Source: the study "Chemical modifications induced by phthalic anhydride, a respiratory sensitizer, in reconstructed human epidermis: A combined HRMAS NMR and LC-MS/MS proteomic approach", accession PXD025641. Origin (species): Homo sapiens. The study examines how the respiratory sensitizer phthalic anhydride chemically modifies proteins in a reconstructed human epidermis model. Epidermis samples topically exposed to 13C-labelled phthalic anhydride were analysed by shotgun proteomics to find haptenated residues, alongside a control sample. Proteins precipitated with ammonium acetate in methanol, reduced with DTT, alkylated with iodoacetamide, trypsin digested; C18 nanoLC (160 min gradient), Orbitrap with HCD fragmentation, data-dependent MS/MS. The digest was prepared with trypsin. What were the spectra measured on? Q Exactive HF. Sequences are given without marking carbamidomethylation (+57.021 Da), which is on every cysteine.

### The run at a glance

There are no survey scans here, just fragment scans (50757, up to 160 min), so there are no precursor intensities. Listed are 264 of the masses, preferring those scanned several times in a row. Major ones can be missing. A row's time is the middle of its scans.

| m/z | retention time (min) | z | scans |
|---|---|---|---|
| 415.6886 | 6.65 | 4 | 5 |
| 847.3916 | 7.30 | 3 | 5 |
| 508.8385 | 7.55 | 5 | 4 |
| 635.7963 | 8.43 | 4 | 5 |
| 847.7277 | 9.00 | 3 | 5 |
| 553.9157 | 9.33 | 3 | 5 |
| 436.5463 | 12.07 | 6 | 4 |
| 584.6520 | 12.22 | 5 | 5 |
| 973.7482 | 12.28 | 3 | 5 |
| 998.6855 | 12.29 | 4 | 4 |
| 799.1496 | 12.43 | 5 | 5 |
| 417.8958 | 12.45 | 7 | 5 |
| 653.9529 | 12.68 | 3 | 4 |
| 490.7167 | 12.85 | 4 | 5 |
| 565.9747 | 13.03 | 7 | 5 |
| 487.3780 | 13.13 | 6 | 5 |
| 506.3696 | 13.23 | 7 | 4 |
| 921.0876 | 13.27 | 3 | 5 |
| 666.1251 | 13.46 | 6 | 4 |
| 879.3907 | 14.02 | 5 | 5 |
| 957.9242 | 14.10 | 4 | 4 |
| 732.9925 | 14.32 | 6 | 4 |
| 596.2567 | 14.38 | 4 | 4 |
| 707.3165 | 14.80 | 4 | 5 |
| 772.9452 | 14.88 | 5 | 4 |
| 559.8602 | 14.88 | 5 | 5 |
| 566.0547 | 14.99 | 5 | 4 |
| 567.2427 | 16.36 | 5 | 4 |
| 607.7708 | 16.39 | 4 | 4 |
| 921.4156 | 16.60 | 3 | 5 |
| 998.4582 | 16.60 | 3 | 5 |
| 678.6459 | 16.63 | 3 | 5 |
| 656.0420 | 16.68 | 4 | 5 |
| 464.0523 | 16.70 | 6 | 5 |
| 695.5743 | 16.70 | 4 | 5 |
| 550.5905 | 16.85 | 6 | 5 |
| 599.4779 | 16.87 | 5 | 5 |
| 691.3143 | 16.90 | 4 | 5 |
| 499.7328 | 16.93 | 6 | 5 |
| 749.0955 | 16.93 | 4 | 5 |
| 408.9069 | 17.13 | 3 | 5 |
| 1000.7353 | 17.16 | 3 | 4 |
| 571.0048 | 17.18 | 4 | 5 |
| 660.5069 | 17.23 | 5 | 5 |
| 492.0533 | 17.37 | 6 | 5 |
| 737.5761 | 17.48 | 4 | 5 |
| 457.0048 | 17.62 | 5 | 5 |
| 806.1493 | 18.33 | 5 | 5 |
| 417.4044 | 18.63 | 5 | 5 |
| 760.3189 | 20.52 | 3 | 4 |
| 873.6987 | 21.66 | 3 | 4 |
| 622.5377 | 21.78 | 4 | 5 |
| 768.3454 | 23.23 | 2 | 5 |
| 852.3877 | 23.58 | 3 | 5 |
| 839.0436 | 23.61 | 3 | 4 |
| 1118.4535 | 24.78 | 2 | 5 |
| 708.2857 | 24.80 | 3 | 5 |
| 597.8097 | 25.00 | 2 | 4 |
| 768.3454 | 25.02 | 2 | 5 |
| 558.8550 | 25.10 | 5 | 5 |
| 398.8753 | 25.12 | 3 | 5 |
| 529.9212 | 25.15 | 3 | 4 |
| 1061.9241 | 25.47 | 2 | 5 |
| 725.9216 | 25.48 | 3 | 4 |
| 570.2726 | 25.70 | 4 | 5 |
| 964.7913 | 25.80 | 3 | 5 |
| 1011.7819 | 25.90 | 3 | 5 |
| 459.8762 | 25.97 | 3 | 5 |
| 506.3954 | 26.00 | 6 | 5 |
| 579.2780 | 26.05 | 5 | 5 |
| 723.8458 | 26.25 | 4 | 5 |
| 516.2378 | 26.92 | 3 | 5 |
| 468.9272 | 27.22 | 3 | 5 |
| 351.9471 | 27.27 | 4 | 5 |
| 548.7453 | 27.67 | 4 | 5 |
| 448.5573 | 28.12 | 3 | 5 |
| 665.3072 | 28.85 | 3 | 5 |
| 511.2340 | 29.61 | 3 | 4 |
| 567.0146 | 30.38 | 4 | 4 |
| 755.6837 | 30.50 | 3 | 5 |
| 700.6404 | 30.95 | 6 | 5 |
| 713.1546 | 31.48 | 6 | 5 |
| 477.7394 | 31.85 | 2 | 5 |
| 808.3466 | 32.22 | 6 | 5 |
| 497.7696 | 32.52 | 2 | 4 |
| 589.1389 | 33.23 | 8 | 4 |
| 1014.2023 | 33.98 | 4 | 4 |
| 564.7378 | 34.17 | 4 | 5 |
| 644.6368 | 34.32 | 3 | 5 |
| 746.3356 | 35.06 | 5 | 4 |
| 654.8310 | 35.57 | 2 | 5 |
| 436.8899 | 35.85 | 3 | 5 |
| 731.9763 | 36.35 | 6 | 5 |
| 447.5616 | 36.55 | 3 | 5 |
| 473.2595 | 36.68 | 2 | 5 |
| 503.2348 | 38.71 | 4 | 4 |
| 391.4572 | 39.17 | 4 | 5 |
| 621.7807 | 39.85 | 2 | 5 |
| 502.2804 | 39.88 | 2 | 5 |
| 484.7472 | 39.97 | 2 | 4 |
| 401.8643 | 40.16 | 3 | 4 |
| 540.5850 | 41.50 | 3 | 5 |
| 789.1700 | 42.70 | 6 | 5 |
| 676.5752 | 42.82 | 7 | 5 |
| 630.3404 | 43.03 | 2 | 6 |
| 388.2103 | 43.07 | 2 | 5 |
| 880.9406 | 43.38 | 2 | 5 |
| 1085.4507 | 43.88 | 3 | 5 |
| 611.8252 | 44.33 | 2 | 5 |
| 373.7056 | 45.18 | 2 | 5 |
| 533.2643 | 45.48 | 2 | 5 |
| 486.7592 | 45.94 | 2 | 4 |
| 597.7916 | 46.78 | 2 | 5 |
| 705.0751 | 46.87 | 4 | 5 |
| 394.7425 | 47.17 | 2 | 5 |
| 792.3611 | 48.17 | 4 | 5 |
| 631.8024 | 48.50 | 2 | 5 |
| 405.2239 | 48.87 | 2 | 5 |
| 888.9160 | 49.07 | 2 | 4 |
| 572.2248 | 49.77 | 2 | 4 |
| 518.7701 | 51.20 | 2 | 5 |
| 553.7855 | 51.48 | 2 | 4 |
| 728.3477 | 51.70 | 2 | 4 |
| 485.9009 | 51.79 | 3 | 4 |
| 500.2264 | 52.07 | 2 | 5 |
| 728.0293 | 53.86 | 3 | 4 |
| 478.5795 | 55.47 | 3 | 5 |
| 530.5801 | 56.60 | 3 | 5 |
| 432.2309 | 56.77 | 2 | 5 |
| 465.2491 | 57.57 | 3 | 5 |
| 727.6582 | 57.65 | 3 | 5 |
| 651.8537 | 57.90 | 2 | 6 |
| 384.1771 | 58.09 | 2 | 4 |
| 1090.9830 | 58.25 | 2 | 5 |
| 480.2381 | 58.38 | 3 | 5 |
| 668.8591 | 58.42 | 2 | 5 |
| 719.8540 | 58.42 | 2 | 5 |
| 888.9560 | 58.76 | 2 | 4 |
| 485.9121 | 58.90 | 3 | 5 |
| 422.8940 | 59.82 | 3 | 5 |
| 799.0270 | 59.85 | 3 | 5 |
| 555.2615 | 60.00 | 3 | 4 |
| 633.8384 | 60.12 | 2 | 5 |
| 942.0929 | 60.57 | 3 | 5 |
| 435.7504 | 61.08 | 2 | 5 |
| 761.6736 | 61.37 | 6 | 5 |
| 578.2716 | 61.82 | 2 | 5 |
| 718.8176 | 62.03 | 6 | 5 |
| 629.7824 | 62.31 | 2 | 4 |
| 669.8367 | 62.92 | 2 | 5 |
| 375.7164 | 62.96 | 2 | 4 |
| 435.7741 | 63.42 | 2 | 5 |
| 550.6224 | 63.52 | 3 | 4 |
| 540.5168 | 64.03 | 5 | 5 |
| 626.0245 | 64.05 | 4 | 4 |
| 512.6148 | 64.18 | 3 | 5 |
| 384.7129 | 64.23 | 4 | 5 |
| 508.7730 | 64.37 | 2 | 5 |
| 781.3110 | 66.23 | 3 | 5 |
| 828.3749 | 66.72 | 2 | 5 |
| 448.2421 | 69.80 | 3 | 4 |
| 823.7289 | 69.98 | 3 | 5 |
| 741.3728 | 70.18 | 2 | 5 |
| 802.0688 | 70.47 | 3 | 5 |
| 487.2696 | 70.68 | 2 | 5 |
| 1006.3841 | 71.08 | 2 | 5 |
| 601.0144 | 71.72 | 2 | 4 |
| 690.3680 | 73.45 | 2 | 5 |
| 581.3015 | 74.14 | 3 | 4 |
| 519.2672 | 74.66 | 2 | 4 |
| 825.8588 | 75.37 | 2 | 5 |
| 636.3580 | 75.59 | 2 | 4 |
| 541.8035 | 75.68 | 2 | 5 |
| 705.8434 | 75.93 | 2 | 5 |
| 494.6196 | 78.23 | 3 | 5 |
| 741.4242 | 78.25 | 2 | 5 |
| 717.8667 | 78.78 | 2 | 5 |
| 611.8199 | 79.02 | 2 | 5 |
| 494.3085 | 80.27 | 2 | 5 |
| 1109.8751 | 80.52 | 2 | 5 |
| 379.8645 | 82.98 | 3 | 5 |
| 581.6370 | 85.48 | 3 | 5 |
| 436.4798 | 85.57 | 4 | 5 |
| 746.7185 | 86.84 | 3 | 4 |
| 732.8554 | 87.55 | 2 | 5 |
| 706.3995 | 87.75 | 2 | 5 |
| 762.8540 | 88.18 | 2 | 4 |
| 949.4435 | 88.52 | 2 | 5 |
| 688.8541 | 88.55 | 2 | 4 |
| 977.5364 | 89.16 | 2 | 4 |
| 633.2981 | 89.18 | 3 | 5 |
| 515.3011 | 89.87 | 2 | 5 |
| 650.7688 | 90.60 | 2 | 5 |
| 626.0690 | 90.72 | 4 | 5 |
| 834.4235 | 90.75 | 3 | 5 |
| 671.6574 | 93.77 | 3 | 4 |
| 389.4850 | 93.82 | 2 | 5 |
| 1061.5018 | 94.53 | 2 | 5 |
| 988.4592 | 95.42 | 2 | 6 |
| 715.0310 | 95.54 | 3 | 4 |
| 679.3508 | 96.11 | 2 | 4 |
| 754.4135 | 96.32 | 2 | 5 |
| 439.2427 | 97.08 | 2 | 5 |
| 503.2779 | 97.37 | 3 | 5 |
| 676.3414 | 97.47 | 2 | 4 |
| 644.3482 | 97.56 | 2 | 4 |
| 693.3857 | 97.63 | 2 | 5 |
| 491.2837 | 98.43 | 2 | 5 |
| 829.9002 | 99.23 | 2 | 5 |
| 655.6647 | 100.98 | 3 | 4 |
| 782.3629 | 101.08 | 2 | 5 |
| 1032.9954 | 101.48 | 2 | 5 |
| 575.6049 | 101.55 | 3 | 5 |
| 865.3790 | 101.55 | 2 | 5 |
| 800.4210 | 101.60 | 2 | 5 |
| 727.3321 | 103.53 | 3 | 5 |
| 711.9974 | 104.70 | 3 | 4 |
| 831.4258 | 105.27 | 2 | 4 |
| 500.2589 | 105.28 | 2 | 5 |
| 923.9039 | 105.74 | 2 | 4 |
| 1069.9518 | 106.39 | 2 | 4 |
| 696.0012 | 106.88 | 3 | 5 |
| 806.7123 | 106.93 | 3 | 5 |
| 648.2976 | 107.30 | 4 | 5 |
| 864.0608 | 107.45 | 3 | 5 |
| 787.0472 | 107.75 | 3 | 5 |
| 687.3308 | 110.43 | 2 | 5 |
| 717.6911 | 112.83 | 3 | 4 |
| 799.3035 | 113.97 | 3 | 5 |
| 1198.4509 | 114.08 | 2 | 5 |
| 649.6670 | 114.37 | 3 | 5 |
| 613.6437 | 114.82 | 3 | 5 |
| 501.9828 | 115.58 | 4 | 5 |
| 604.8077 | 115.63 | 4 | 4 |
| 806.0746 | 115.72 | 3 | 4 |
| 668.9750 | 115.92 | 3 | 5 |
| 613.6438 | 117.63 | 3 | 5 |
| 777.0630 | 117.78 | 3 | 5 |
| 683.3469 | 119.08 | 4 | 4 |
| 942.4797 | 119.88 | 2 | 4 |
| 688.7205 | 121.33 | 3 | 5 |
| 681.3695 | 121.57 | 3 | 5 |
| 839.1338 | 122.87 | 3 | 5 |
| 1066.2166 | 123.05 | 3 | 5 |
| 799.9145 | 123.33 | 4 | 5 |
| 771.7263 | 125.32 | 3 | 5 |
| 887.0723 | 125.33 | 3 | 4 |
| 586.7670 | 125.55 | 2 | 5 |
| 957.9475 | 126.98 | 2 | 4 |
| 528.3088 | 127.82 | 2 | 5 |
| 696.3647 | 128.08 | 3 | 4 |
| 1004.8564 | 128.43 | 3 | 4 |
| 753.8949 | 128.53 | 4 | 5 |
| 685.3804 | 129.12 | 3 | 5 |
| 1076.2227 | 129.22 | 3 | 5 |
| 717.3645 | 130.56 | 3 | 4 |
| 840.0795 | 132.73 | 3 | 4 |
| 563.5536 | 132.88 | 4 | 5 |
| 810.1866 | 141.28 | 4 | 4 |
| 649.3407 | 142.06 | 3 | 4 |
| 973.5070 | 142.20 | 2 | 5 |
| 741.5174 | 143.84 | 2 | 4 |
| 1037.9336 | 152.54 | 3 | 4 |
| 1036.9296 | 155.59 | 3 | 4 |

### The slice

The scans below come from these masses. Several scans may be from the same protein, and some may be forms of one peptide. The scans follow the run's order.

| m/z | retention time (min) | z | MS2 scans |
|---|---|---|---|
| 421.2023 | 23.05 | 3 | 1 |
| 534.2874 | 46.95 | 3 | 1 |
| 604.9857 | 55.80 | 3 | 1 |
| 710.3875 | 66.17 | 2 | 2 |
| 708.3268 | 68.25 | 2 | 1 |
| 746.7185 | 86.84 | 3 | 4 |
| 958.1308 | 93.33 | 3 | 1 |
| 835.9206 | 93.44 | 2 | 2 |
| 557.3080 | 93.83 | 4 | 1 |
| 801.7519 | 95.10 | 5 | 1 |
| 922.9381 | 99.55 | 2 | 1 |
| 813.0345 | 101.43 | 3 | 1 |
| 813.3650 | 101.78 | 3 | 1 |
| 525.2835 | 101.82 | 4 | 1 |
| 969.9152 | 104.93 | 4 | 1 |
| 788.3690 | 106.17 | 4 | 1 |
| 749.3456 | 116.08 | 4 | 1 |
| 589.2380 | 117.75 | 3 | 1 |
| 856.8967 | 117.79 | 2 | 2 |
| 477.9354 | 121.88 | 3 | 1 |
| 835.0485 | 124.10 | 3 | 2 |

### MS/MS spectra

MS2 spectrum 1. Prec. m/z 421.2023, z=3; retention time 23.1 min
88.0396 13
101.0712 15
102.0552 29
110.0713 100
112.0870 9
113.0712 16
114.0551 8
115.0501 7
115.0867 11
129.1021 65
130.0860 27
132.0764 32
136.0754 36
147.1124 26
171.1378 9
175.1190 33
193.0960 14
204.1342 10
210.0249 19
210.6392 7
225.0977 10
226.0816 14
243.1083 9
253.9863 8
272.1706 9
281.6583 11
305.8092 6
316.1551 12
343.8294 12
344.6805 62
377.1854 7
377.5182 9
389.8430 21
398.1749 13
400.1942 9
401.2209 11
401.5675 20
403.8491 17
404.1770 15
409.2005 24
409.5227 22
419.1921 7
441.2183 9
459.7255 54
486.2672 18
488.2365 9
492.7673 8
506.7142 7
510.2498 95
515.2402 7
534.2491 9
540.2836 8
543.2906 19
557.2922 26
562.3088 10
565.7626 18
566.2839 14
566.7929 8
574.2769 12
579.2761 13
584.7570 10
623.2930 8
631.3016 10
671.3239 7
Proposed peptide: NQTTEMRPER (very strong)
Fragment assignments:
* 101.07 = immonium Q
* 102.06 = immonium E
* 112.09 = immonium R-17
* 175.12 = y(1)
* 225.10 = b(2)-18
* 226.08 = b(2)-17
* 243.11 = b(2)
* 344.68 = y(5)(2+)
* 400.19 = y(6)-18(2+)
* 409.20 = y(6)(2+)
* 459.73 = y(7)(2+)
* 510.25 = y(8)(2+)
* 540.28 = y(4)-17
* 565.76 = y(9)-17(2+)
* 574.28 = y(9)(2+)
* 631.30 = prec(2+)
* 671.32 = y(5)-17

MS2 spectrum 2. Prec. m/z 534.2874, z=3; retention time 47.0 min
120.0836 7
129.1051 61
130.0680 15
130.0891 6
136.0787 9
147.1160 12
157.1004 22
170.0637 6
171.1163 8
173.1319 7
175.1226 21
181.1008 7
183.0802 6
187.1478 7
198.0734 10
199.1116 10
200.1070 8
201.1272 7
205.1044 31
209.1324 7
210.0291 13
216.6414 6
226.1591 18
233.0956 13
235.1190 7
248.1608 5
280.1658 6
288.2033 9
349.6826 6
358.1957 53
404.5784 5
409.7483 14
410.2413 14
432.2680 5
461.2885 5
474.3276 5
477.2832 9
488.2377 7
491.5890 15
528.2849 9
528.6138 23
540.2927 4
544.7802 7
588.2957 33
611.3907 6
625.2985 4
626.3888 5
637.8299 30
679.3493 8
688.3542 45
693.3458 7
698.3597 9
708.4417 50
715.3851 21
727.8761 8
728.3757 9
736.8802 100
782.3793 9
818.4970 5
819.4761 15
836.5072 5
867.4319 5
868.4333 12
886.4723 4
Proposed peptide: KPTVSIMEPGETRR (very strong)
Fragment assignments:
* 349.68 = y(6)-17(2+)
* 358.20 = y(6)(2+)
* 432.27 = y(3)
* 488.24 = y(8)(2+)
* 491.59 = y(13)(3+)
* 528.28 = prec-18(3+)
* 528.61 = prec-17(3+)
* 544.78 = y(9)(2+)
* 588.30 = y(10)(2+)
* 626.39 = b(6)
* 637.83 = y(11)(2+)
* 679.35 = y(12)-18(2+)
* 688.35 = y(12)(2+)
* 698.36 = y(6)-17
* 715.39 = y(6)
* 727.88 = y(13)-18(2+)
* 728.38 = y(13)-18(2+)+i
* 736.88 = y(13)(2+)
* 886.47 = b(8)

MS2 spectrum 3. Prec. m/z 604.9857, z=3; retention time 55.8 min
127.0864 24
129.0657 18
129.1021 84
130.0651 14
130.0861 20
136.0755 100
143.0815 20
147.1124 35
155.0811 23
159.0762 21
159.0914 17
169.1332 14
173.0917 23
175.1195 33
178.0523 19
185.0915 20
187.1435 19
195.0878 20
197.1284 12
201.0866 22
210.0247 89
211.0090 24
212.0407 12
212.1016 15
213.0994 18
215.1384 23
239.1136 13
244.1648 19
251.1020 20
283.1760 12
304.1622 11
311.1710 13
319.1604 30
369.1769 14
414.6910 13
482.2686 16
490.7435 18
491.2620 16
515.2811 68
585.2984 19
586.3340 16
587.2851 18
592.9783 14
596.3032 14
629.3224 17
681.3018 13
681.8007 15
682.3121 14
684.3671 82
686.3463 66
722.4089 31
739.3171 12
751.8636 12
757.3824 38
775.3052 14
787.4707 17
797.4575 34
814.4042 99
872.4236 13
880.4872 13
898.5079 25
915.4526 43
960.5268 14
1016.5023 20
Proposed peptide: AAQKADVLTTGAGNPVGDK (very strong)
Fragment assignments:
* 129.10 = y(1)-18
* 130.09 = y(1)-17
* 143.08 = b(2)
* 147.11 = y(1)
* 311.17 = NPV internal
* 319.16 = y(3)
* 369.18 = PVGD internal
* 515.28 = y(5)
* 585.30 = b(6)
* 629.32 = y(6)
* 684.37 = b(7)
* 686.35 = y(7)
* 757.38 = y(8)
* 797.46 = b(8)
* 814.40 = y(9)
* 880.49 = b(9)-18
* 915.45 = y(10)
* 1016.50 = y(11)

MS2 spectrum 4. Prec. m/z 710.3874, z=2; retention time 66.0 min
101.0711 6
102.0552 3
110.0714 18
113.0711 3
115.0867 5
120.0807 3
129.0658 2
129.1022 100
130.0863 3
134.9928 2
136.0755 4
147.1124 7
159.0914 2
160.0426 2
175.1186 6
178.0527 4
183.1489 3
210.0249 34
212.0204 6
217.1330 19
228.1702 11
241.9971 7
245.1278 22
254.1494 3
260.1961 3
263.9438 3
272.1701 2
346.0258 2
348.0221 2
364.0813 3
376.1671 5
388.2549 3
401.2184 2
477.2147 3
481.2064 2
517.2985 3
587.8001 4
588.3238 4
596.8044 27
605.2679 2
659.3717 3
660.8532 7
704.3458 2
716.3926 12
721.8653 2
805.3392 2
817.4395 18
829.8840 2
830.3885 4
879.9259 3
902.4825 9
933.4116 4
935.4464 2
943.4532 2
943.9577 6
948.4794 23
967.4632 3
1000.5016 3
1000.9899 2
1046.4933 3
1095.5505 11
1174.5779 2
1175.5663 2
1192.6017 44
Proposed peptide: VKPFMTGAAEQIK (very strong)
Fragment assignments:
* 101.07 = immonium Q
* 102.06 = immonium E
* 120.08 = immonium F
* 129.10 = y(1)-18
* 130.09 = y(1)-17
* 147.11 = y(1)
* 228.17 = b(2)
* 260.20 = y(2)
* 376.17 = PFM internal
* 388.25 = y(3)
* 477.21 = PFMT internal
* 517.30 = y(4)
* 587.80 = y(11)-18(2+)
* 596.80 = y(11)(2+)
* 659.37 = y(6)
* 660.85 = y(12)(2+)
* 716.39 = y(7)
* 817.44 = y(8)
* 948.48 = y(9)
* 1095.55 = y(10)
* 1175.57 = y(11)-17
* 1192.60 = y(11)

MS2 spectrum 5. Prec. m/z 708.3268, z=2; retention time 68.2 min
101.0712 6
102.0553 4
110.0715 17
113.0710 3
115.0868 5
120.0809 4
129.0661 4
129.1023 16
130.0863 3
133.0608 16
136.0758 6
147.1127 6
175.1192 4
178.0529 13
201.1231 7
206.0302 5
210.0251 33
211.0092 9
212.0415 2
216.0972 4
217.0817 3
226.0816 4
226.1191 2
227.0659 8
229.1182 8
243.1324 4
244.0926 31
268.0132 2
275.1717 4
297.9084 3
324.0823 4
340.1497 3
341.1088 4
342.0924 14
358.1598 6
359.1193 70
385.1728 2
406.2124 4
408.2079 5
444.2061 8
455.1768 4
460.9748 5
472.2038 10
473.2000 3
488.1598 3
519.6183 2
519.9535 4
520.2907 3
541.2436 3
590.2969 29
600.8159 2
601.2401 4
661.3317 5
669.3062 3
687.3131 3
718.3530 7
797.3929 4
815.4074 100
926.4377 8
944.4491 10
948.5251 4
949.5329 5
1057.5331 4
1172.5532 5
Proposed peptide: DQDLEPGAPSMGAK (very strong)
Fragment assignments:
* 101.07 = immonium Q
* 102.06 = immonium E
* 129.07 = GA internal
* 129.10 = y(1)-18
* 130.09 = y(1)-17
* 147.11 = y(1)
* 201.12 = y(2)-17
* 216.10 = a(2)
* 226.08 = b(2)-18
* 226.12 = PGA internal
* 227.07 = b(2)-17
* 229.12 = DL internal
* 243.13 = LE internal
* 244.09 = b(2)
* 275.17 = y(3)
* 340.15 = DLE-18 internal
* 341.11 = b(3)-18
* 342.09 = b(3)-17
* 358.16 = DLE internal
* 359.12 = b(3)
* 406.21 = y(4)
* 408.21 = y(9)(2+)
* 444.21 = a(4)
* 455.18 = b(4)-17
* 472.20 = b(4)
* 541.24 = PGAPSM internal
* 590.30 = y(6)
* 601.24 = b(5)
* 661.33 = y(7)
* 718.35 = y(8)
* 797.39 = y(9)-18
* 815.41 = y(9)
* 926.44 = y(10)-18
* 944.45 = y(10)
* 1057.53 = y(11)
* 1172.55 = y(12)

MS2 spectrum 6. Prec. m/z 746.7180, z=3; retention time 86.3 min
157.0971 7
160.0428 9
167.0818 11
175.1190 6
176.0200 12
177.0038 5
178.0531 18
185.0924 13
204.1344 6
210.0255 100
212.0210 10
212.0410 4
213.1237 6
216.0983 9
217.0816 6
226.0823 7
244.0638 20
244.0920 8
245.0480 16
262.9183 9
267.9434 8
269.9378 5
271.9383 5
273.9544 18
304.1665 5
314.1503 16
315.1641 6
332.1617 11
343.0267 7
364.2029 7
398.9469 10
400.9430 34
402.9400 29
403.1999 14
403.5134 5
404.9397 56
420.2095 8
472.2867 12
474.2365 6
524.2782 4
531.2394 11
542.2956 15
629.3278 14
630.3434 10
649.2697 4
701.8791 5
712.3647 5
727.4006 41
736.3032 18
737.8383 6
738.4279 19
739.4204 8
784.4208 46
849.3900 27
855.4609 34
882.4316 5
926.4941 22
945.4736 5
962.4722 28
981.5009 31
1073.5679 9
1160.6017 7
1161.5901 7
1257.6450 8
Proposed peptide: ENPVKGSP(+15.99)GVPSFAAGPPISEGK (moderate)
Fragment assignments:
* 204.13 = y(2)
* 216.10 = a(2)
* 226.08 = b(2)-18
* 244.09 = b(2)
* 304.17 = b(6)-18(2+)
* 314.15 = PSF-18 internal
* 315.16 = y(3)-18
* 332.16 = PSF internal
* 364.20 = y(7)(2+)
* 403.20 = PSFA internal
* 420.21 = y(4)
* 474.24 = PSFAA internal
* 629.33 = y(13)(2+)
* 630.34 = y(6)
* 712.36 = b(7)
* 727.40 = y(7)
* 784.42 = y(8)
* 855.46 = y(9)
* 882.43 = b(9)
* 926.49 = y(10)
* 981.50 = b(10)
* 1073.57 = y(11)
* 1160.60 = y(12)
* 1257.65 = y(13)

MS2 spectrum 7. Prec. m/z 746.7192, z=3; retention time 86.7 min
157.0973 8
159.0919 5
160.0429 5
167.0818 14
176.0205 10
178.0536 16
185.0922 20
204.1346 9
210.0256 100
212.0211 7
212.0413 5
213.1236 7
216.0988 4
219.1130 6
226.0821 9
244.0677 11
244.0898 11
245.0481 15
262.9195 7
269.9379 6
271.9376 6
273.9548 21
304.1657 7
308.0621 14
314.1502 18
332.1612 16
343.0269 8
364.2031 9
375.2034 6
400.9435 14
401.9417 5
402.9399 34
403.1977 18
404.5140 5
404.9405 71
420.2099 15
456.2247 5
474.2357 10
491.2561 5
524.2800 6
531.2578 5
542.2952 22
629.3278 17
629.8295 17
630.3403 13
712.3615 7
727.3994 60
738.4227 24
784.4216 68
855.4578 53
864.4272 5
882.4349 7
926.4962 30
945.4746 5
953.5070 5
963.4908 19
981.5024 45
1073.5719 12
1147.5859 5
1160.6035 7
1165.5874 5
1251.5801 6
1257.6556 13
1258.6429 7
Proposed peptide: ENPVKGSP(+15.99)GVPSFAAGPPISEGK (moderate)
Fragment assignments:
* 157.10 = GV internal
* 167.08 = PS-18 internal
* 185.09 = PS internal
* 204.13 = y(2)
* 216.10 = a(2)
* 219.11 = FA internal
* 226.08 = b(2)-18
* 244.09 = b(2)
* 304.17 = b(6)-18(2+)
* 314.15 = PSF-18 internal
* 332.16 = PSF internal
* 364.20 = y(7)(2+)
* 403.20 = PSFA internal
* 420.21 = y(4)
* 474.24 = PSFAA internal
* 491.26 = b(10)(2+)
* 531.26 = PSFAAG internal
* 629.33 = y(13)(2+)
* 629.83 = y(13)(2+)+i
* 630.34 = y(6)
* 712.36 = b(7)
* 727.40 = y(7)
* 784.42 = y(8)
* 855.46 = y(9)
* 864.43 = b(9)-18
* 882.43 = b(9)
* 926.50 = y(10)
* 953.51 = a(10)
* 963.49 = b(10)-18
* 981.50 = b(10)
* 1073.57 = y(11)
* 1147.59 = b(12)-18
* 1160.60 = y(12)
* 1165.59 = b(12)
* 1257.66 = y(13)

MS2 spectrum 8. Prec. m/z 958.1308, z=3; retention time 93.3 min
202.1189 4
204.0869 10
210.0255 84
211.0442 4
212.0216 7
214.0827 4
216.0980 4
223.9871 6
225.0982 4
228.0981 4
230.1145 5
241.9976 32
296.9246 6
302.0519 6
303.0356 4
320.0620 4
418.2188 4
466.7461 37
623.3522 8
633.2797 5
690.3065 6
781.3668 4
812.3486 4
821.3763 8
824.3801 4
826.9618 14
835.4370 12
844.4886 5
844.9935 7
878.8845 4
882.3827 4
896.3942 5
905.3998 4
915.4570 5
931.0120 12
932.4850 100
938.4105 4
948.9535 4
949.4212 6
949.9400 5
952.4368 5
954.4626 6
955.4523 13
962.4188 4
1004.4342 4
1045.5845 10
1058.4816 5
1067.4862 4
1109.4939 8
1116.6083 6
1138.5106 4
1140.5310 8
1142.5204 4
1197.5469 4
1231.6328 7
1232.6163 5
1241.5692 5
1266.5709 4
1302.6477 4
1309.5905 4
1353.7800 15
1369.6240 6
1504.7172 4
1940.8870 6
Proposed peptide: KGCWTGPPAGQTQSNADALPPDYSVVR (very strong)
Fragment assignments:
* 202.12 = QT-28 internal
* 216.10 = QS internal
* 230.11 = QT internal
* 418.22 = y(7)(2+)
* 466.75 = y(8)(2+)
* 623.35 = y(5)
* 633.28 = b(5)
* 690.31 = b(6)
* 821.38 = b(16)(2+)
* 835.44 = y(7)
* 878.88 = b(17)(2+)
* 905.40 = b(18)-18(2+)
* 915.46 = y(8)-17
* 932.49 = y(8)
* 938.41 = b(9)-17
* 952.44 = prec-17(3+)
* 955.45 = b(9)
* 962.42 = b(19)-17(2+)
* 1045.58 = y(9)
* 1116.61 = y(10)
* 1140.53 = b(11)
* 1231.63 = y(11)
* 1241.57 = b(12)
* 1302.65 = y(12)
* 1369.62 = b(13)
* 1940.89 = b(19)

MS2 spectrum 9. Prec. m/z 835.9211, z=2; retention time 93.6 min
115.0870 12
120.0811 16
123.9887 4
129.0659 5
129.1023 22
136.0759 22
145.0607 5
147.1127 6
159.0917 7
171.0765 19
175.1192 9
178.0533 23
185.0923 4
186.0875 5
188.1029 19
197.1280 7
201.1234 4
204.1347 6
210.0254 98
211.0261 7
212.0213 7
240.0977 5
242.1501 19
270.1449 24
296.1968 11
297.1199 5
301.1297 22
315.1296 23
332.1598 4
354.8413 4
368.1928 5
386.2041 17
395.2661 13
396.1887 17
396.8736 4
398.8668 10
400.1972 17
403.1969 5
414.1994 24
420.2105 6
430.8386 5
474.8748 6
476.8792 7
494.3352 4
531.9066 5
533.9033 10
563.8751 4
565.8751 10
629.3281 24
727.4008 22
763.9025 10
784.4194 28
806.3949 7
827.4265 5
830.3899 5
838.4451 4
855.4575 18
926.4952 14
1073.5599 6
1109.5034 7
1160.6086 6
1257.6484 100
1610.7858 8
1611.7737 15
Proposed peptide: GSP(+15.99)GVPSFAAGPPISEGK (moderate)
Fragment assignments:
* 120.08 = immonium F
* 129.10 = y(1)-18
* 145.06 = b(2)
* 147.11 = y(1)
* 204.13 = y(2)
* 240.10 = b(3)-18
* 270.14 = P(+15.99)GV internal
* 297.12 = b(4)-18
* 315.13 = b(4)
* 332.16 = PSF internal
* 386.20 = a(5)
* 396.19 = b(5)-18
* 403.20 = PSFA internal
* 414.20 = b(5)
* 420.21 = y(4)
* 629.33 = y(13)(2+)
* 727.40 = y(7)
* 763.90 = y(16)(2+)
* 784.42 = y(8)
* 855.46 = y(9)
* 926.50 = y(10)
* 1073.56 = y(11)
* 1160.61 = y(12)
* 1257.65 = y(13)

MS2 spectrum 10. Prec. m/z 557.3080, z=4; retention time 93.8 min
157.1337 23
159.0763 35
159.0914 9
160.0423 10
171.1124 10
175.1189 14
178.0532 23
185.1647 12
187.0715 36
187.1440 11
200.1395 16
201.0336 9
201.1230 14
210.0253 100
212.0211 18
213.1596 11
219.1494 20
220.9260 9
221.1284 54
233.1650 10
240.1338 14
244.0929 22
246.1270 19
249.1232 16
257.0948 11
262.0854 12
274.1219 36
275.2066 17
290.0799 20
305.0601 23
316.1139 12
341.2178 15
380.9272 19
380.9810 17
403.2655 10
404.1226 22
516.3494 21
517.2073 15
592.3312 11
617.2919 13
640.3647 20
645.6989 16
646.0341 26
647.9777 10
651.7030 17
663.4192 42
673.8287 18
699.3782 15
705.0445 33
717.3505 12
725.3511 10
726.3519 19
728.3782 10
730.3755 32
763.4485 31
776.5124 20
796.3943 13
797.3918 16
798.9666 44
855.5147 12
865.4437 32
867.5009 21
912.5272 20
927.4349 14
Proposed peptide: LCENIAGHLKDAQIFIQKK (weak); or LCENIAGHLKDAQLFIQKK (weak)
Fragment assignments (best match):
* 246.13 = a(2)
* 274.12 = b(2)
* 275.21 = y(2)
* 403.27 = y(3)
* 404.12 = CEN internal
* 516.35 = y(4)
* 517.21 = b(4)
* 651.70 = y(17)(3+)
* 663.42 = y(5)
* 705.04 = y(18)(3+)
* 717.35 = b(13)-17(2+)
* 763.45 = y(13)(2+)
* 776.51 = y(6)
* 798.97 = y(14)(2+)
* 855.51 = y(15)(2+)
* 912.53 = y(16)(2+)

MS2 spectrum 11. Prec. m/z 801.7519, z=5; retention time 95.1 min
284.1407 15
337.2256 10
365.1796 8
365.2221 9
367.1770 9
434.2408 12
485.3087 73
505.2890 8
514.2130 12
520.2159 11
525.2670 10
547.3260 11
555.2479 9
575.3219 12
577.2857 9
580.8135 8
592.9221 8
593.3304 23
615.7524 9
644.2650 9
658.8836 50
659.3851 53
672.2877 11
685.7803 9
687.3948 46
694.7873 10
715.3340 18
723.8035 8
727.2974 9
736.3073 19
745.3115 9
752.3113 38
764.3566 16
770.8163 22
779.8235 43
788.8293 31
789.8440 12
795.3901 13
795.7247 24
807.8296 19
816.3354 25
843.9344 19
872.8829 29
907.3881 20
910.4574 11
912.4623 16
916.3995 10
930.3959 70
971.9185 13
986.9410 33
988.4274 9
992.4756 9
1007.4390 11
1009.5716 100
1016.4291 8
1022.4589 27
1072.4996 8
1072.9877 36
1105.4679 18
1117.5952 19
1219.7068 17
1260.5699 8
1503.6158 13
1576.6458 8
Proposed peptide: TCHRPSCTTEGTTSPWTAIDLQGSCCEGYLCNRK with an M+1 precursor (very strong)
Fragment assignments:
* 284.14 = PW internal
* 555.25 = b(4)
* 577.29 = y(4)
* 615.75 = b(10)(2+)
* 644.27 = b(11)(2+)
* 685.78 = b(12)-18(2+)
* 694.79 = b(12)(2+)
* 723.80 = y(11)(2+)
* 736.31 = b(13)-18(2+)
* 745.31 = b(13)(2+)
* 752.31 = y(12)(2+)
* 779.82 = b(14)-18(2+)
* 788.83 = b(14)(2+)
* 807.83 = y(13)-17(2+)
* 816.34 = y(13)(2+)
* 872.88 = y(14)(2+)
* 910.46 = y(7)
* 930.40 = b(16)(2+)
* 971.92 = b(17)-18(2+)
* 986.94 = y(16)(2+)
* 1007.44 = b(18)-18(2+)
* 1016.43 = b(18)(2+)
* 1022.46 = y(17)(2+)
* 1072.99 = b(19)(2+)
* 1105.47 = b(29)(3+)
* 1503.62 = y(12)
* 1576.65 = b(14)

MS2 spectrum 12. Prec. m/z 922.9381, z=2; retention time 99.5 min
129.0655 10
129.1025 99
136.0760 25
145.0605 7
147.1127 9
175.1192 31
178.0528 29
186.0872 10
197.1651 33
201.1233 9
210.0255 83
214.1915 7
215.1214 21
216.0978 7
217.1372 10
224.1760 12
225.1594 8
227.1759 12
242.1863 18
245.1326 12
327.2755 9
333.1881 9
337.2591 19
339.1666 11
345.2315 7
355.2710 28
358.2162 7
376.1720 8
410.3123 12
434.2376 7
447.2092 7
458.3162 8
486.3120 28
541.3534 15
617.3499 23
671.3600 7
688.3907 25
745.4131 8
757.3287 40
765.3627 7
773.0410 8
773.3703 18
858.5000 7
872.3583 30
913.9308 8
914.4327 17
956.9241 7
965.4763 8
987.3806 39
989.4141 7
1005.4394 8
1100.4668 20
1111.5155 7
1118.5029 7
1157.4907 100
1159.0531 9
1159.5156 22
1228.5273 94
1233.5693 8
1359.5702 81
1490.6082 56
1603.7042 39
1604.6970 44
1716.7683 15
Proposed peptide: KLLMMAGIDDCYTSAR (very strong)
Fragment assignments:
* 129.07 = AG internal
* 136.08 = immonium Y
* 175.12 = y(1)
* 214.19 = a(2)
* 217.14 = LM-28 internal
* 224.18 = b(2)-18
* 225.16 = b(2)-17
* 227.18 = LL internal
* 242.19 = b(2)
* 245.13 = LM internal
* 327.28 = a(3)
* 333.19 = y(3)
* 337.26 = b(3)-18
* 355.27 = b(3)
* 358.22 = LLM internal
* 376.17 = LMM internal
* 434.24 = y(4)
* 447.21 = LMMA internal
* 458.32 = a(4)
* 486.31 = b(4)
* 617.35 = b(5)
* 671.36 = b(6)-17
* 688.39 = b(6)
* 745.41 = b(7)
* 757.33 = y(6)
* 858.50 = b(8)
* 872.36 = y(7)
* 913.93 = prec-18(2+)
* 914.43 = prec-17(2+)
* 987.38 = y(8)
* 1100.47 = y(9)
* 1157.49 = y(10)
* 1228.53 = y(11)
* 1359.57 = y(12)
* 1490.61 = y(13)
* 1603.70 = y(14)
* 1604.70 = y(14)+i
* 1716.77 = y(15)

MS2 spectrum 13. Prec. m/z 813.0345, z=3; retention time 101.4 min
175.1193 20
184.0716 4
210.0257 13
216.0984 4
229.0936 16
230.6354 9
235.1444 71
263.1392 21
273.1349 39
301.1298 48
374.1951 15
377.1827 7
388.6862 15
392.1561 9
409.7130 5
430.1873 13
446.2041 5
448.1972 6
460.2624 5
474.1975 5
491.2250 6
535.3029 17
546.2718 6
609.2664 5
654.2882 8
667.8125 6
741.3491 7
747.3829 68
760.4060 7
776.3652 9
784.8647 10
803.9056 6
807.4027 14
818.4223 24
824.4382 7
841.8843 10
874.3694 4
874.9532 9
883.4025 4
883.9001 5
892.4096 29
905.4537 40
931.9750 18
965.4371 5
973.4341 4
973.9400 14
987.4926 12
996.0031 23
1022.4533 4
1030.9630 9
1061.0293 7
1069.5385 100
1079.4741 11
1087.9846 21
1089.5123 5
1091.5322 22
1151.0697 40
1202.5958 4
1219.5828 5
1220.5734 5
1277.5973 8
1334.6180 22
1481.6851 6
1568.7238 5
Proposed peptide: YVNNYTNSFGGEWSAPDTMKR (very strong)
Fragment assignments:
* 175.12 = y(1)
* 216.10 = TN internal
* 229.09 = NN internal
* 235.14 = a(2)
* 263.14 = b(2)
* 374.20 = y(6)(2+)
* 377.18 = b(3)
* 392.16 = NNY internal
* 409.71 = y(7)(2+)
* 474.20 = b(4)-17
* 491.23 = b(4)
* 535.30 = y(4)
* 546.27 = y(9)(2+)
* 654.29 = b(5)
* 667.81 = y(12)(2+)
* 741.35 = y(13)(2+)
* 747.38 = y(6)
* 784.86 = y(14)(2+)
* 818.42 = y(7)
* 841.88 = y(15)(2+)
* 883.40 = y(16)-18(2+)
* 883.90 = y(16)-17(2+)
* 892.41 = y(16)(2+)
* 905.45 = y(8)
* 973.94 = y(17)(2+)
* 1022.45 = y(18)-17(2+)
* 1030.96 = y(18)(2+)
* 1079.47 = y(19)-17(2+)
* 1087.98 = y(19)(2+)
* 1091.53 = y(9)
* 1220.57 = y(10)
* 1277.60 = y(11)
* 1334.62 = y(12)
* 1481.69 = y(13)
* 1568.72 = y(14)

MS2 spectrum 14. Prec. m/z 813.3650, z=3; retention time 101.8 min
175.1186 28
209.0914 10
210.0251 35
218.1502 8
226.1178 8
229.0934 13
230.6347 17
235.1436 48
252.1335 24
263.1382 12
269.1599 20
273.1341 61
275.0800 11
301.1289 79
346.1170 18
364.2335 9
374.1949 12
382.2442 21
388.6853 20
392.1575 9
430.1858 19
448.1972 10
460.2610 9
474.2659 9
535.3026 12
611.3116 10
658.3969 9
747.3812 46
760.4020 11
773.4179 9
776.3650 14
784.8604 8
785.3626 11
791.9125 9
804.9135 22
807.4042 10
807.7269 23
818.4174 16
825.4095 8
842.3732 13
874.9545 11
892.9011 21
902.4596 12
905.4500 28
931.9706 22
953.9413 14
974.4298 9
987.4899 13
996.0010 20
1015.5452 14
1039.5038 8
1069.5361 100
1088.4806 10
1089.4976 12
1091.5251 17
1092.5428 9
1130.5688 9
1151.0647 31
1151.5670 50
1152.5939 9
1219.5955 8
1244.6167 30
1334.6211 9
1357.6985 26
Relative to scan 13, this peptide measures about 0.99 Da heavier. Recurring here: that scan's y(4), y(6), y(6)(2+), y(7), y(8), y(9), y(12) and y(14)(2+). Moved by the same mass, divided by the ion's charge: that scan's y(15)(2+) to 842.37, y(16)(2+) to 892.90, y(17)(2+) to 974.43, y(19)(2+) to 1088.48.
Proposed peptide: YVNNYTN(+0.98)SFGGEWSAPDTMKR (very strong)
Fragment assignments:
* 175.12 = y(1)
* 235.14 = a(2)
* 263.14 = b(2)
* 374.19 = y(6)(2+)
* 392.16 = NNY internal
* 535.30 = y(4)
* 747.38 = y(6)
* 784.86 = y(14)(2+)
* 785.36 = y(14)(2+)+i
* 818.42 = y(7)
* 842.37 = y(15)(2+)
* 892.90 = y(16)(2+)
* 905.45 = y(8)
* 974.43 = y(17)(2+)
* 1088.48 = y(19)(2+)
* 1091.53 = y(9)
* 1334.62 = y(12)

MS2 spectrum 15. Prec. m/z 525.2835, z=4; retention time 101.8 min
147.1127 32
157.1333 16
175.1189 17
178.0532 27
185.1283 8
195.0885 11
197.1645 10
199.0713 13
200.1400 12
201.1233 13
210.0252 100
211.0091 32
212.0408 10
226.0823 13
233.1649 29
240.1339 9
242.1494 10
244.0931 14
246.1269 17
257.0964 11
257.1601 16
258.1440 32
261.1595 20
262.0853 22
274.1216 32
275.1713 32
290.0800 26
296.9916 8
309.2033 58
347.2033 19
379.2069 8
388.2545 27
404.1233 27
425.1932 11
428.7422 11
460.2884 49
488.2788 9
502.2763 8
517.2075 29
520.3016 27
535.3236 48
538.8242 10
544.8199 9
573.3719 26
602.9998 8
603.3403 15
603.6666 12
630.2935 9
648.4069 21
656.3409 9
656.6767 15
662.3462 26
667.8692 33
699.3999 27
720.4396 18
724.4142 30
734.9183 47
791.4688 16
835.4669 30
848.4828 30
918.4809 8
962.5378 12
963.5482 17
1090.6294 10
Proposed peptide: LCENIAGHLKDAQIFIQK (weak); or LCENIAGHLKDAQLFIQK (weak)
Fragment assignments (best match):
* 147.11 = y(1)
* 242.15 = IAG internal
* 246.13 = a(2)
* 257.16 = y(2)-18
* 258.14 = y(2)-17
* 274.12 = b(2)
* 275.17 = y(2)
* 379.21 = IAGH internal
* 388.25 = y(3)
* 404.12 = CEN internal
* 517.21 = b(4)
* 535.32 = y(4)
* 630.29 = b(5)
* 648.41 = y(5)
* 662.35 = y(17)(3+)
* 699.40 = y(12)(2+)
* 734.92 = y(13)(2+)
* 848.48 = y(15)(2+)
* 962.54 = y(8)
* 1090.63 = y(9)
Likely co-fragmented peptide: KIEEIKDFLLTAR/3 at m/z 525.98, with y(1) 175.12, y(3) 347.20, y(4) 460.29, y(5) 573.37, y(6) 720.44, y(7) 835.47

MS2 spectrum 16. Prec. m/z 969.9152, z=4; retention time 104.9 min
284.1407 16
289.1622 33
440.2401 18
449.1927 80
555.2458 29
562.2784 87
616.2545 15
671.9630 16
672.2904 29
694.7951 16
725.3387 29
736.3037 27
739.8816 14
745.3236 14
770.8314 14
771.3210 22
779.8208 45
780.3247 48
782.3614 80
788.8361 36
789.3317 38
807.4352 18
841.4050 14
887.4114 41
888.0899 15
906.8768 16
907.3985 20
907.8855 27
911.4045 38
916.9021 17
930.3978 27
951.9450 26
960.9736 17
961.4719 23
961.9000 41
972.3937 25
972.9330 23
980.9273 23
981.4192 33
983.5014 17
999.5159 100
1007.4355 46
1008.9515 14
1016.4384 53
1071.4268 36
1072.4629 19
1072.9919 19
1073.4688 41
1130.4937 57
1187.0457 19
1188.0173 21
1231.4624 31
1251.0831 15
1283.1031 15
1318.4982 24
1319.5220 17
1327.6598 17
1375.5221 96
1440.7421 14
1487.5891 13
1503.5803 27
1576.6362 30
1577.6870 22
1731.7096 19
Proposed peptide: TCHRPSCTTEGTTSPWTAIDLQGSCCEGYLCNR with an M+1 precursor (very strong)
Fragment assignments:
* 284.14 = PW internal
* 289.16 = y(2)
* 449.19 = y(3)
* 555.25 = b(4)
* 562.28 = y(4)
* 694.80 = b(12)(2+)
* 725.34 = y(5)
* 736.30 = b(13)-18(2+)
* 745.32 = b(13)(2+)
* 779.82 = b(14)-18(2+)
* 780.32 = b(14)-17(2+)
* 782.36 = y(6)
* 788.84 = b(14)(2+)
* 789.33 = b(14)(2+)+i
* 911.40 = y(7)
* 930.40 = b(16)(2+)
* 972.39 = b(17)-17(2+)
* 980.93 = b(17)(2+)
* 1007.44 = b(18)-18(2+)
* 1008.95 = y(17)(2+)
* 1016.44 = b(18)(2+)
* 1071.43 = y(8)
* 1072.99 = b(19)(2+)
* 1130.49 = b(20)(2+)
* 1187.05 = b(21)(2+)
* 1231.46 = y(9)
* 1251.08 = b(22)(2+)
* 1318.50 = y(10)
* 1375.52 = y(11)
* 1503.58 = y(12)
* 1576.64 = b(14)
* 1731.71 = y(14)

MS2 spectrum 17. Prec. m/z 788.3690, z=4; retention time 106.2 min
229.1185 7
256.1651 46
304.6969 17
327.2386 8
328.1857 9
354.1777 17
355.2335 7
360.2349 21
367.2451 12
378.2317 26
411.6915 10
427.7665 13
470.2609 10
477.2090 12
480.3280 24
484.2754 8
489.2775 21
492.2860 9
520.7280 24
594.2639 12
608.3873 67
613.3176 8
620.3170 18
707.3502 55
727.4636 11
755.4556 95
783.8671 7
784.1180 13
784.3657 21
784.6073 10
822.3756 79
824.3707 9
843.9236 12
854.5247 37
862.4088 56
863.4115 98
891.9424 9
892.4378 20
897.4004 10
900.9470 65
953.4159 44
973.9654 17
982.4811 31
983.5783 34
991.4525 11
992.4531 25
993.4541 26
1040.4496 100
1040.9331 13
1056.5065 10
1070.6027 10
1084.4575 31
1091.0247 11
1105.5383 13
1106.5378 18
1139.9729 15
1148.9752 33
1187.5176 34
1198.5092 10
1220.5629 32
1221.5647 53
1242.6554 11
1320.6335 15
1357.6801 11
Proposed peptide: RPIIQFVESGDDKNSNYFSMDSMEGKR (very strong)
Fragment assignments:
* 229.12 = VE internal
* 304.70 = b(5)(2+)
* 354.18 = y(6)(2+)
* 355.23 = IIQ internal
* 360.23 = y(3)
* 367.25 = b(3)
* 378.23 = b(6)(2+)
* 411.69 = y(7)(2+)
* 427.77 = b(7)(2+)
* 477.21 = y(8)(2+)
* 480.33 = b(4)
* 489.28 = y(4)
* 492.29 = b(8)(2+)
* 520.73 = y(9)(2+)
* 594.26 = y(10)(2+)
* 608.39 = b(5)
* 613.32 = b(11)-17(2+)
* 620.32 = y(5)
* 707.35 = y(6)
* 727.46 = a(6)
* 755.46 = b(6)
* 783.87 = prec-18(4+)
* 784.12 = prec-17(4+)
* 784.37 = prec-17(4+)+i
* 822.38 = y(7)
* 843.92 = b(15)(2+)
* 854.52 = b(7)
* 891.94 = b(16)-18(2+)
* 892.44 = b(16)-17(2+)
* 897.40 = y(15)(2+)
* 900.95 = b(16)(2+)
* 953.42 = y(8)
* 973.97 = b(17)-17(2+)
* 982.48 = b(17)(2+)
* 1040.45 = y(9)
* 1040.93 = y(18)(2+)
* 1070.60 = b(9)
* 1084.46 = y(19)(2+)
* 1091.02 = b(19)-17(2+)
* 1139.97 = y(20)-18(2+)
* 1148.98 = y(20)(2+)
* 1187.52 = y(10)
* 1198.51 = y(21)(2+)
* 1242.66 = b(11)
* 1357.68 = b(12)

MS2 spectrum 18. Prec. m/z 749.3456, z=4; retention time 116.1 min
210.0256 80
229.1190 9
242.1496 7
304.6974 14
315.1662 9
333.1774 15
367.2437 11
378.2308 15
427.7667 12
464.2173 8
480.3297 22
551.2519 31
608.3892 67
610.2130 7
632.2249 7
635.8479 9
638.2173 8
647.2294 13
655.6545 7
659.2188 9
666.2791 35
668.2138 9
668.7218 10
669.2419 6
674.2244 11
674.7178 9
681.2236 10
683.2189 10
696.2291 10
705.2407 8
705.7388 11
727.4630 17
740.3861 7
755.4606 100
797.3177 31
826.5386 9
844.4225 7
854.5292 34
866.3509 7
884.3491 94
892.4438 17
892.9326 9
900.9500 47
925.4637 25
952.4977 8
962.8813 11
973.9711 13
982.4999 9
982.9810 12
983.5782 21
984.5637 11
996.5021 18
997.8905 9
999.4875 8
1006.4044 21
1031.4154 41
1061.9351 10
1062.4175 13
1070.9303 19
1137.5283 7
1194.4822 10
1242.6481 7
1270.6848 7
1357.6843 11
Against scan 17, this peptide measures about 156.09 Da lighter. The peaks in common include scan 17's b(5)(2+), b(6), b(6)(2+), b(7), b(7)(2+), b(11), b(12) and b(16)(2+). Moved by the same mass: scan 17's y(4) to 333.18 (y(3) here), y(5) to 464.22 (y(4) here), y(6) to 551.25 (y(5) here), y(7) to 666.28 (y(6) here), y(8) to 797.32 (y(7) here).
Proposed peptide: RPIIQFVESGDDKNSNYFSMDSMEGK (very strong)
Fragment assignments:
* 229.12 = VE internal
* 242.15 = IQ internal
* 304.70 = b(5)(2+)
* 315.17 = y(3)-18
* 333.18 = y(3)
* 367.24 = b(3)
* 378.23 = b(6)(2+)
* 427.77 = b(7)(2+)
* 464.22 = y(4)
* 480.33 = b(4)
* 551.25 = y(5)
* 608.39 = b(5)
* 666.28 = y(6)
* 727.46 = a(6)
* 755.46 = b(6)
* 797.32 = y(7)
* 854.53 = b(7)
* 866.35 = y(8)-18
* 884.35 = y(8)
* 892.44 = b(16)-17(2+)
* 900.95 = b(16)(2+)
* 962.88 = y(17)(2+)
* 973.97 = b(17)-17(2+)
* 983.58 = b(8)
* 997.89 = y(18)-17(2+)
* 1006.40 = y(18)(2+)
* 1031.42 = y(9)
* 1061.94 = y(19)-18(2+)
* 1062.42 = y(19)-17(2+)
* 1070.93 = y(19)(2+)
* 1194.48 = y(10)
* 1242.65 = b(11)
* 1357.68 = b(12)

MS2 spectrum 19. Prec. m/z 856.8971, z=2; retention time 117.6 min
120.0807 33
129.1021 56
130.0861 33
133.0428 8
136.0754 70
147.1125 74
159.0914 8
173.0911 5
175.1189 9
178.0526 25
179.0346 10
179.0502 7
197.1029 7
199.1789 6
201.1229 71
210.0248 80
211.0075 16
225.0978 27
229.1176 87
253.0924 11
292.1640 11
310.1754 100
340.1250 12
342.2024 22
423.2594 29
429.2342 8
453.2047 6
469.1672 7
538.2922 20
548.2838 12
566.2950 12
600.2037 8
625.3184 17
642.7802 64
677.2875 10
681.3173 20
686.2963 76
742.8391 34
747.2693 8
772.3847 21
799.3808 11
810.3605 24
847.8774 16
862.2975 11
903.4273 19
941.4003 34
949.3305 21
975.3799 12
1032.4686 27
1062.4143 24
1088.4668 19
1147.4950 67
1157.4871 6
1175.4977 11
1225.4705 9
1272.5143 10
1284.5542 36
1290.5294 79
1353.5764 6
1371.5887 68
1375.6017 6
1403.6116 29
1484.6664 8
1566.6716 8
Proposed peptide: DLISHDEMFSDIYK (very strong)
Fragment assignments:
* 120.08 = immonium F
* 129.10 = y(1)-18
* 130.09 = y(1)-17
* 136.08 = immonium Y
* 147.11 = y(1)
* 197.10 = SH-28 internal
* 201.12 = a(2)
* 225.10 = SH internal
* 229.12 = b(2)
* 253.09 = HD internal
* 292.16 = y(2)-18
* 310.18 = y(2)
* 340.13 = SHD internal
* 342.20 = b(3)
* 423.26 = y(3)
* 429.23 = b(4)
* 453.20 = ISHD internal
* 469.17 = SHDE internal
* 548.28 = b(5)-18
* 566.30 = b(5)
* 625.32 = y(5)
* 642.78 = y(10)(2+)
* 677.29 = y(11)-18(2+)
* 681.32 = b(6)
* 686.30 = y(11)(2+)
* 742.84 = y(12)(2+)
* 772.38 = y(6)
* 799.38 = y(13)(2+)
* 810.36 = b(7)
* 903.43 = y(7)
* 941.40 = b(8)
* 1032.47 = y(8)
* 1088.47 = b(9)
* 1147.50 = y(9)
* 1157.49 = b(10)-18
* 1175.50 = b(10)
* 1272.51 = b(11)-18
* 1284.55 = y(10)
* 1290.53 = b(11)
* 1353.58 = y(11)-18
* 1371.59 = y(11)
* 1403.61 = b(12)
* 1484.67 = y(12)
* 1566.67 = b(13)

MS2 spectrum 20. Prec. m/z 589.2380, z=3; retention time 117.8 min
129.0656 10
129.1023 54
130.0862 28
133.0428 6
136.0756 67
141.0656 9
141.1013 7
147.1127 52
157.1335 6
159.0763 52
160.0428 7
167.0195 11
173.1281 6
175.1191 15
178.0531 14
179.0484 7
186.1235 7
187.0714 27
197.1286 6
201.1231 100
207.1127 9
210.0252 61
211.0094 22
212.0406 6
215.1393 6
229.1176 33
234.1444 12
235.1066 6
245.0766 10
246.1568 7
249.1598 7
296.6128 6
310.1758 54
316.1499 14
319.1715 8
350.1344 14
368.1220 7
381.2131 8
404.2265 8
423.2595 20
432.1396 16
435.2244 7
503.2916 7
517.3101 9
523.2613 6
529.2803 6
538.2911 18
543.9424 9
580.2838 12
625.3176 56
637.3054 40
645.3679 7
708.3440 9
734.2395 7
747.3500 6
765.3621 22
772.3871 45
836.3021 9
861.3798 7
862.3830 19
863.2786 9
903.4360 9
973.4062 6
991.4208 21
Relative to scan 19, the neutral mass is about 52.91 Da heavier. Recurring here: scan 19's b(2), y(1), y(2), y(3), y(5), y(6) and y(7). Moved by the same mass: that scan's b(6) to 734.24, b(7) to 863.28.
Proposed peptide: DLISHDEMFSDIYK plus an iron(III) ion in place of three protons (+52.911 Da), site not determined (strong)
Fragment assignments:
* 129.10 = y(1)-18
* 130.09 = y(1)-17
* 136.08 = immonium Y
* 147.11 = y(1)
* 201.12 = a(2)
* 207.11 = FS-28 internal
* 229.12 = b(2)
* 235.11 = FS internal
* 310.18 = y(2)
* 316.15 = SDI internal
* 350.13 = FSD internal
* 423.26 = y(3)
* 432.14 = b(7)(2+)
* 538.29 = y(4)
* 625.32 = y(5)
* 734.24 = b(6)
* 772.39 = y(6)
* 863.28 = b(7)
* 903.44 = y(7)

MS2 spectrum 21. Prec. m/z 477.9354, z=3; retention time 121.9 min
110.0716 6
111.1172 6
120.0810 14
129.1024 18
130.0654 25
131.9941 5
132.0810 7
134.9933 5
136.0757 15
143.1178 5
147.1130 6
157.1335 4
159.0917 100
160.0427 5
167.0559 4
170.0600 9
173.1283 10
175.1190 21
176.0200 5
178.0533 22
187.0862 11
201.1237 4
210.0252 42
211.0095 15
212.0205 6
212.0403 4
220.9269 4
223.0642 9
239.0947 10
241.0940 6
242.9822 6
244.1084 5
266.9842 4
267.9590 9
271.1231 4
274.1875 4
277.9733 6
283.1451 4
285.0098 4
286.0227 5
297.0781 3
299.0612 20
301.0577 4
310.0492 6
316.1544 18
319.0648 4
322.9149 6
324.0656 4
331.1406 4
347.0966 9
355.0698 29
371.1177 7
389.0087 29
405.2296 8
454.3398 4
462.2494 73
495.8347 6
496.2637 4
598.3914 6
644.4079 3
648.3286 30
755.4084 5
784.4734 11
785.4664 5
Proposed peptide: KLLVSGWWGMVR (very strong)
Fragment assignments:
* 159.09 = immonium W
* 175.12 = y(1)
* 274.19 = y(2)
* 316.15 = y(5)-17(2+)
* 331.14 = SGW internal
* 405.23 = y(3)
* 454.34 = b(4)
* 462.25 = y(4)
* 598.39 = b(6)
* 648.33 = y(5)
* 784.47 = b(7)

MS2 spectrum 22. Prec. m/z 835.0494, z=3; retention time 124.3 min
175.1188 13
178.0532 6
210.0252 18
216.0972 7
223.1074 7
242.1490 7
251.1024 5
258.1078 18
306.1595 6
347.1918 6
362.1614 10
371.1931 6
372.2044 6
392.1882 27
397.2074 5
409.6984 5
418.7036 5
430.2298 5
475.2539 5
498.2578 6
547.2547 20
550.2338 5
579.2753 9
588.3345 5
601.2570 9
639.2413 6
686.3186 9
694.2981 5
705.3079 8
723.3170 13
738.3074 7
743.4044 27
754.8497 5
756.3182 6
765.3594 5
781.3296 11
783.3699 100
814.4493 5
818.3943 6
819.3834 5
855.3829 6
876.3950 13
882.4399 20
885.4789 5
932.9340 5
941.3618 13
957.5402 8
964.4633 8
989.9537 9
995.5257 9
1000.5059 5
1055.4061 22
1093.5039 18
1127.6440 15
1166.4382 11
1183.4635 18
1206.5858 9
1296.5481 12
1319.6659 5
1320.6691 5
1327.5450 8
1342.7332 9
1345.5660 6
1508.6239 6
Proposed peptide: SYGGYEVVGGSSDSYLVPGMTYSK (strong)
Fragment assignments:
* 223.11 = a(2)
* 251.10 = b(2)
* 392.19 = y(7)(2+)
* 397.21 = y(3)
* 498.26 = y(4)
* 550.23 = PGMTY internal
* 639.24 = b(6)-18
* 686.32 = y(6)
* 738.31 = b(7)-18
* 756.32 = b(7)
* 765.36 = y(7)-18
* 783.37 = y(7)
* 855.38 = b(8)
* 882.44 = y(8)
* 995.53 = y(9)
* 1327.55 = b(14)-18
* 1345.57 = b(14)
* 1508.62 = b(15)

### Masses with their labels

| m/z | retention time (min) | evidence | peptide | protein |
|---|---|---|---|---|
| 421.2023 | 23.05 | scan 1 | NQTTEMRPER | CRNN |
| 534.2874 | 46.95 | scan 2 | KPTVSIMEPGETRR | TRIM29 |
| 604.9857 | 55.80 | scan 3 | AAQKADVLTTGAGNPVGDK | CAT |
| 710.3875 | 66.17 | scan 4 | VKPFMTGAAEQIK | TPT1 (or a close relative) |
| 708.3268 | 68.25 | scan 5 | DQDLEPGAPSMGAK | EPRS1 |
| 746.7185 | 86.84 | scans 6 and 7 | ENPVKGSP(+15.99)GVPSFAAGPPISEGK (uncertain) | CDSN, if the peptide is right |
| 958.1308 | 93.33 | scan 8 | KGCWTGPPAGQTQSNADALPPDYSVVR | LYPD5 |
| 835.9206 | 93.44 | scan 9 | GSP(+15.99)GVPSFAAGPPISEGK (uncertain) | CDSN, if the peptide is right |
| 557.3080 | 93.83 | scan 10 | LCENIAGHLKDAQIFIQKK (I or L uncertain) | CAT |
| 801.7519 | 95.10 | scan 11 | TCHRPSCTTEGTTSPWTAIDLQGSCCEGYLCNRK with an M+1 precursor | LYPD5 |
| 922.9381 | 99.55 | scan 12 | KLLMMAGIDDCYTSAR | RPS2 |
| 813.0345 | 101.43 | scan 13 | YVNNYTNSFGGEWSAPDTMKR | TRIM29 |
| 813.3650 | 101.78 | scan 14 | YVNNYTN(+0.98)SFGGEWSAPDTMKR | TRIM29 |
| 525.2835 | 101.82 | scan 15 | LCENIAGHLKDAQIFIQK (I or L uncertain) | CAT |
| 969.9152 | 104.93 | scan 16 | TCHRPSCTTEGTTSPWTAIDLQGSCCEGYLCNR with an M+1 precursor | LYPD5 |
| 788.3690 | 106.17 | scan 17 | RPIIQFVESGDDKNSNYFSMDSMEGKR | TRIM29 |
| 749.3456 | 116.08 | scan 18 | RPIIQFVESGDDKNSNYFSMDSMEGK | TRIM29 |
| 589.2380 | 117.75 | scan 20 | DLISHDEMFSDIYK, carrying an iron(III) ion in place of three protons (+52.911 Da) at an undetermined site | TPT1 |
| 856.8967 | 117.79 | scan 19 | DLISHDEMFSDIYK | TPT1 |
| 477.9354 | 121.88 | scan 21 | KLLVSGWWGMVR | TM7SF2 |
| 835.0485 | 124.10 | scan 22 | SYGGYEVVGGSSDSYLVPGMTYSK | CDSN |

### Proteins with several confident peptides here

- Scans 2, 13, 14, 17 and 18: 4 peptides of Tripartite motif-containing protein 29 (TRIM29, Q14134). These scans cover residues 77-103, 137-150 and 450-470 of its 588 residues.
- Scans 3, 10 and 15: 3 peptides of Catalase (CAT, P04040). These scans cover residues 20-38 and 459-477 of its 527 residues.
- Scans 4, 19 and 20: 2 peptides of Translationally-controlled tumor protein (TPT1, P13693). These scans cover residues 6-19 and 111-123 of its 172 residues. 1 of the peptides could also come from a close relative.
- Scans 8, 11 and 16: 3 peptides of Ly6/PLAUR domain-containing protein 5 (LYPD5, Q6UWN5). These scans cover residues 75-101 and 183-216 of its 251 residues.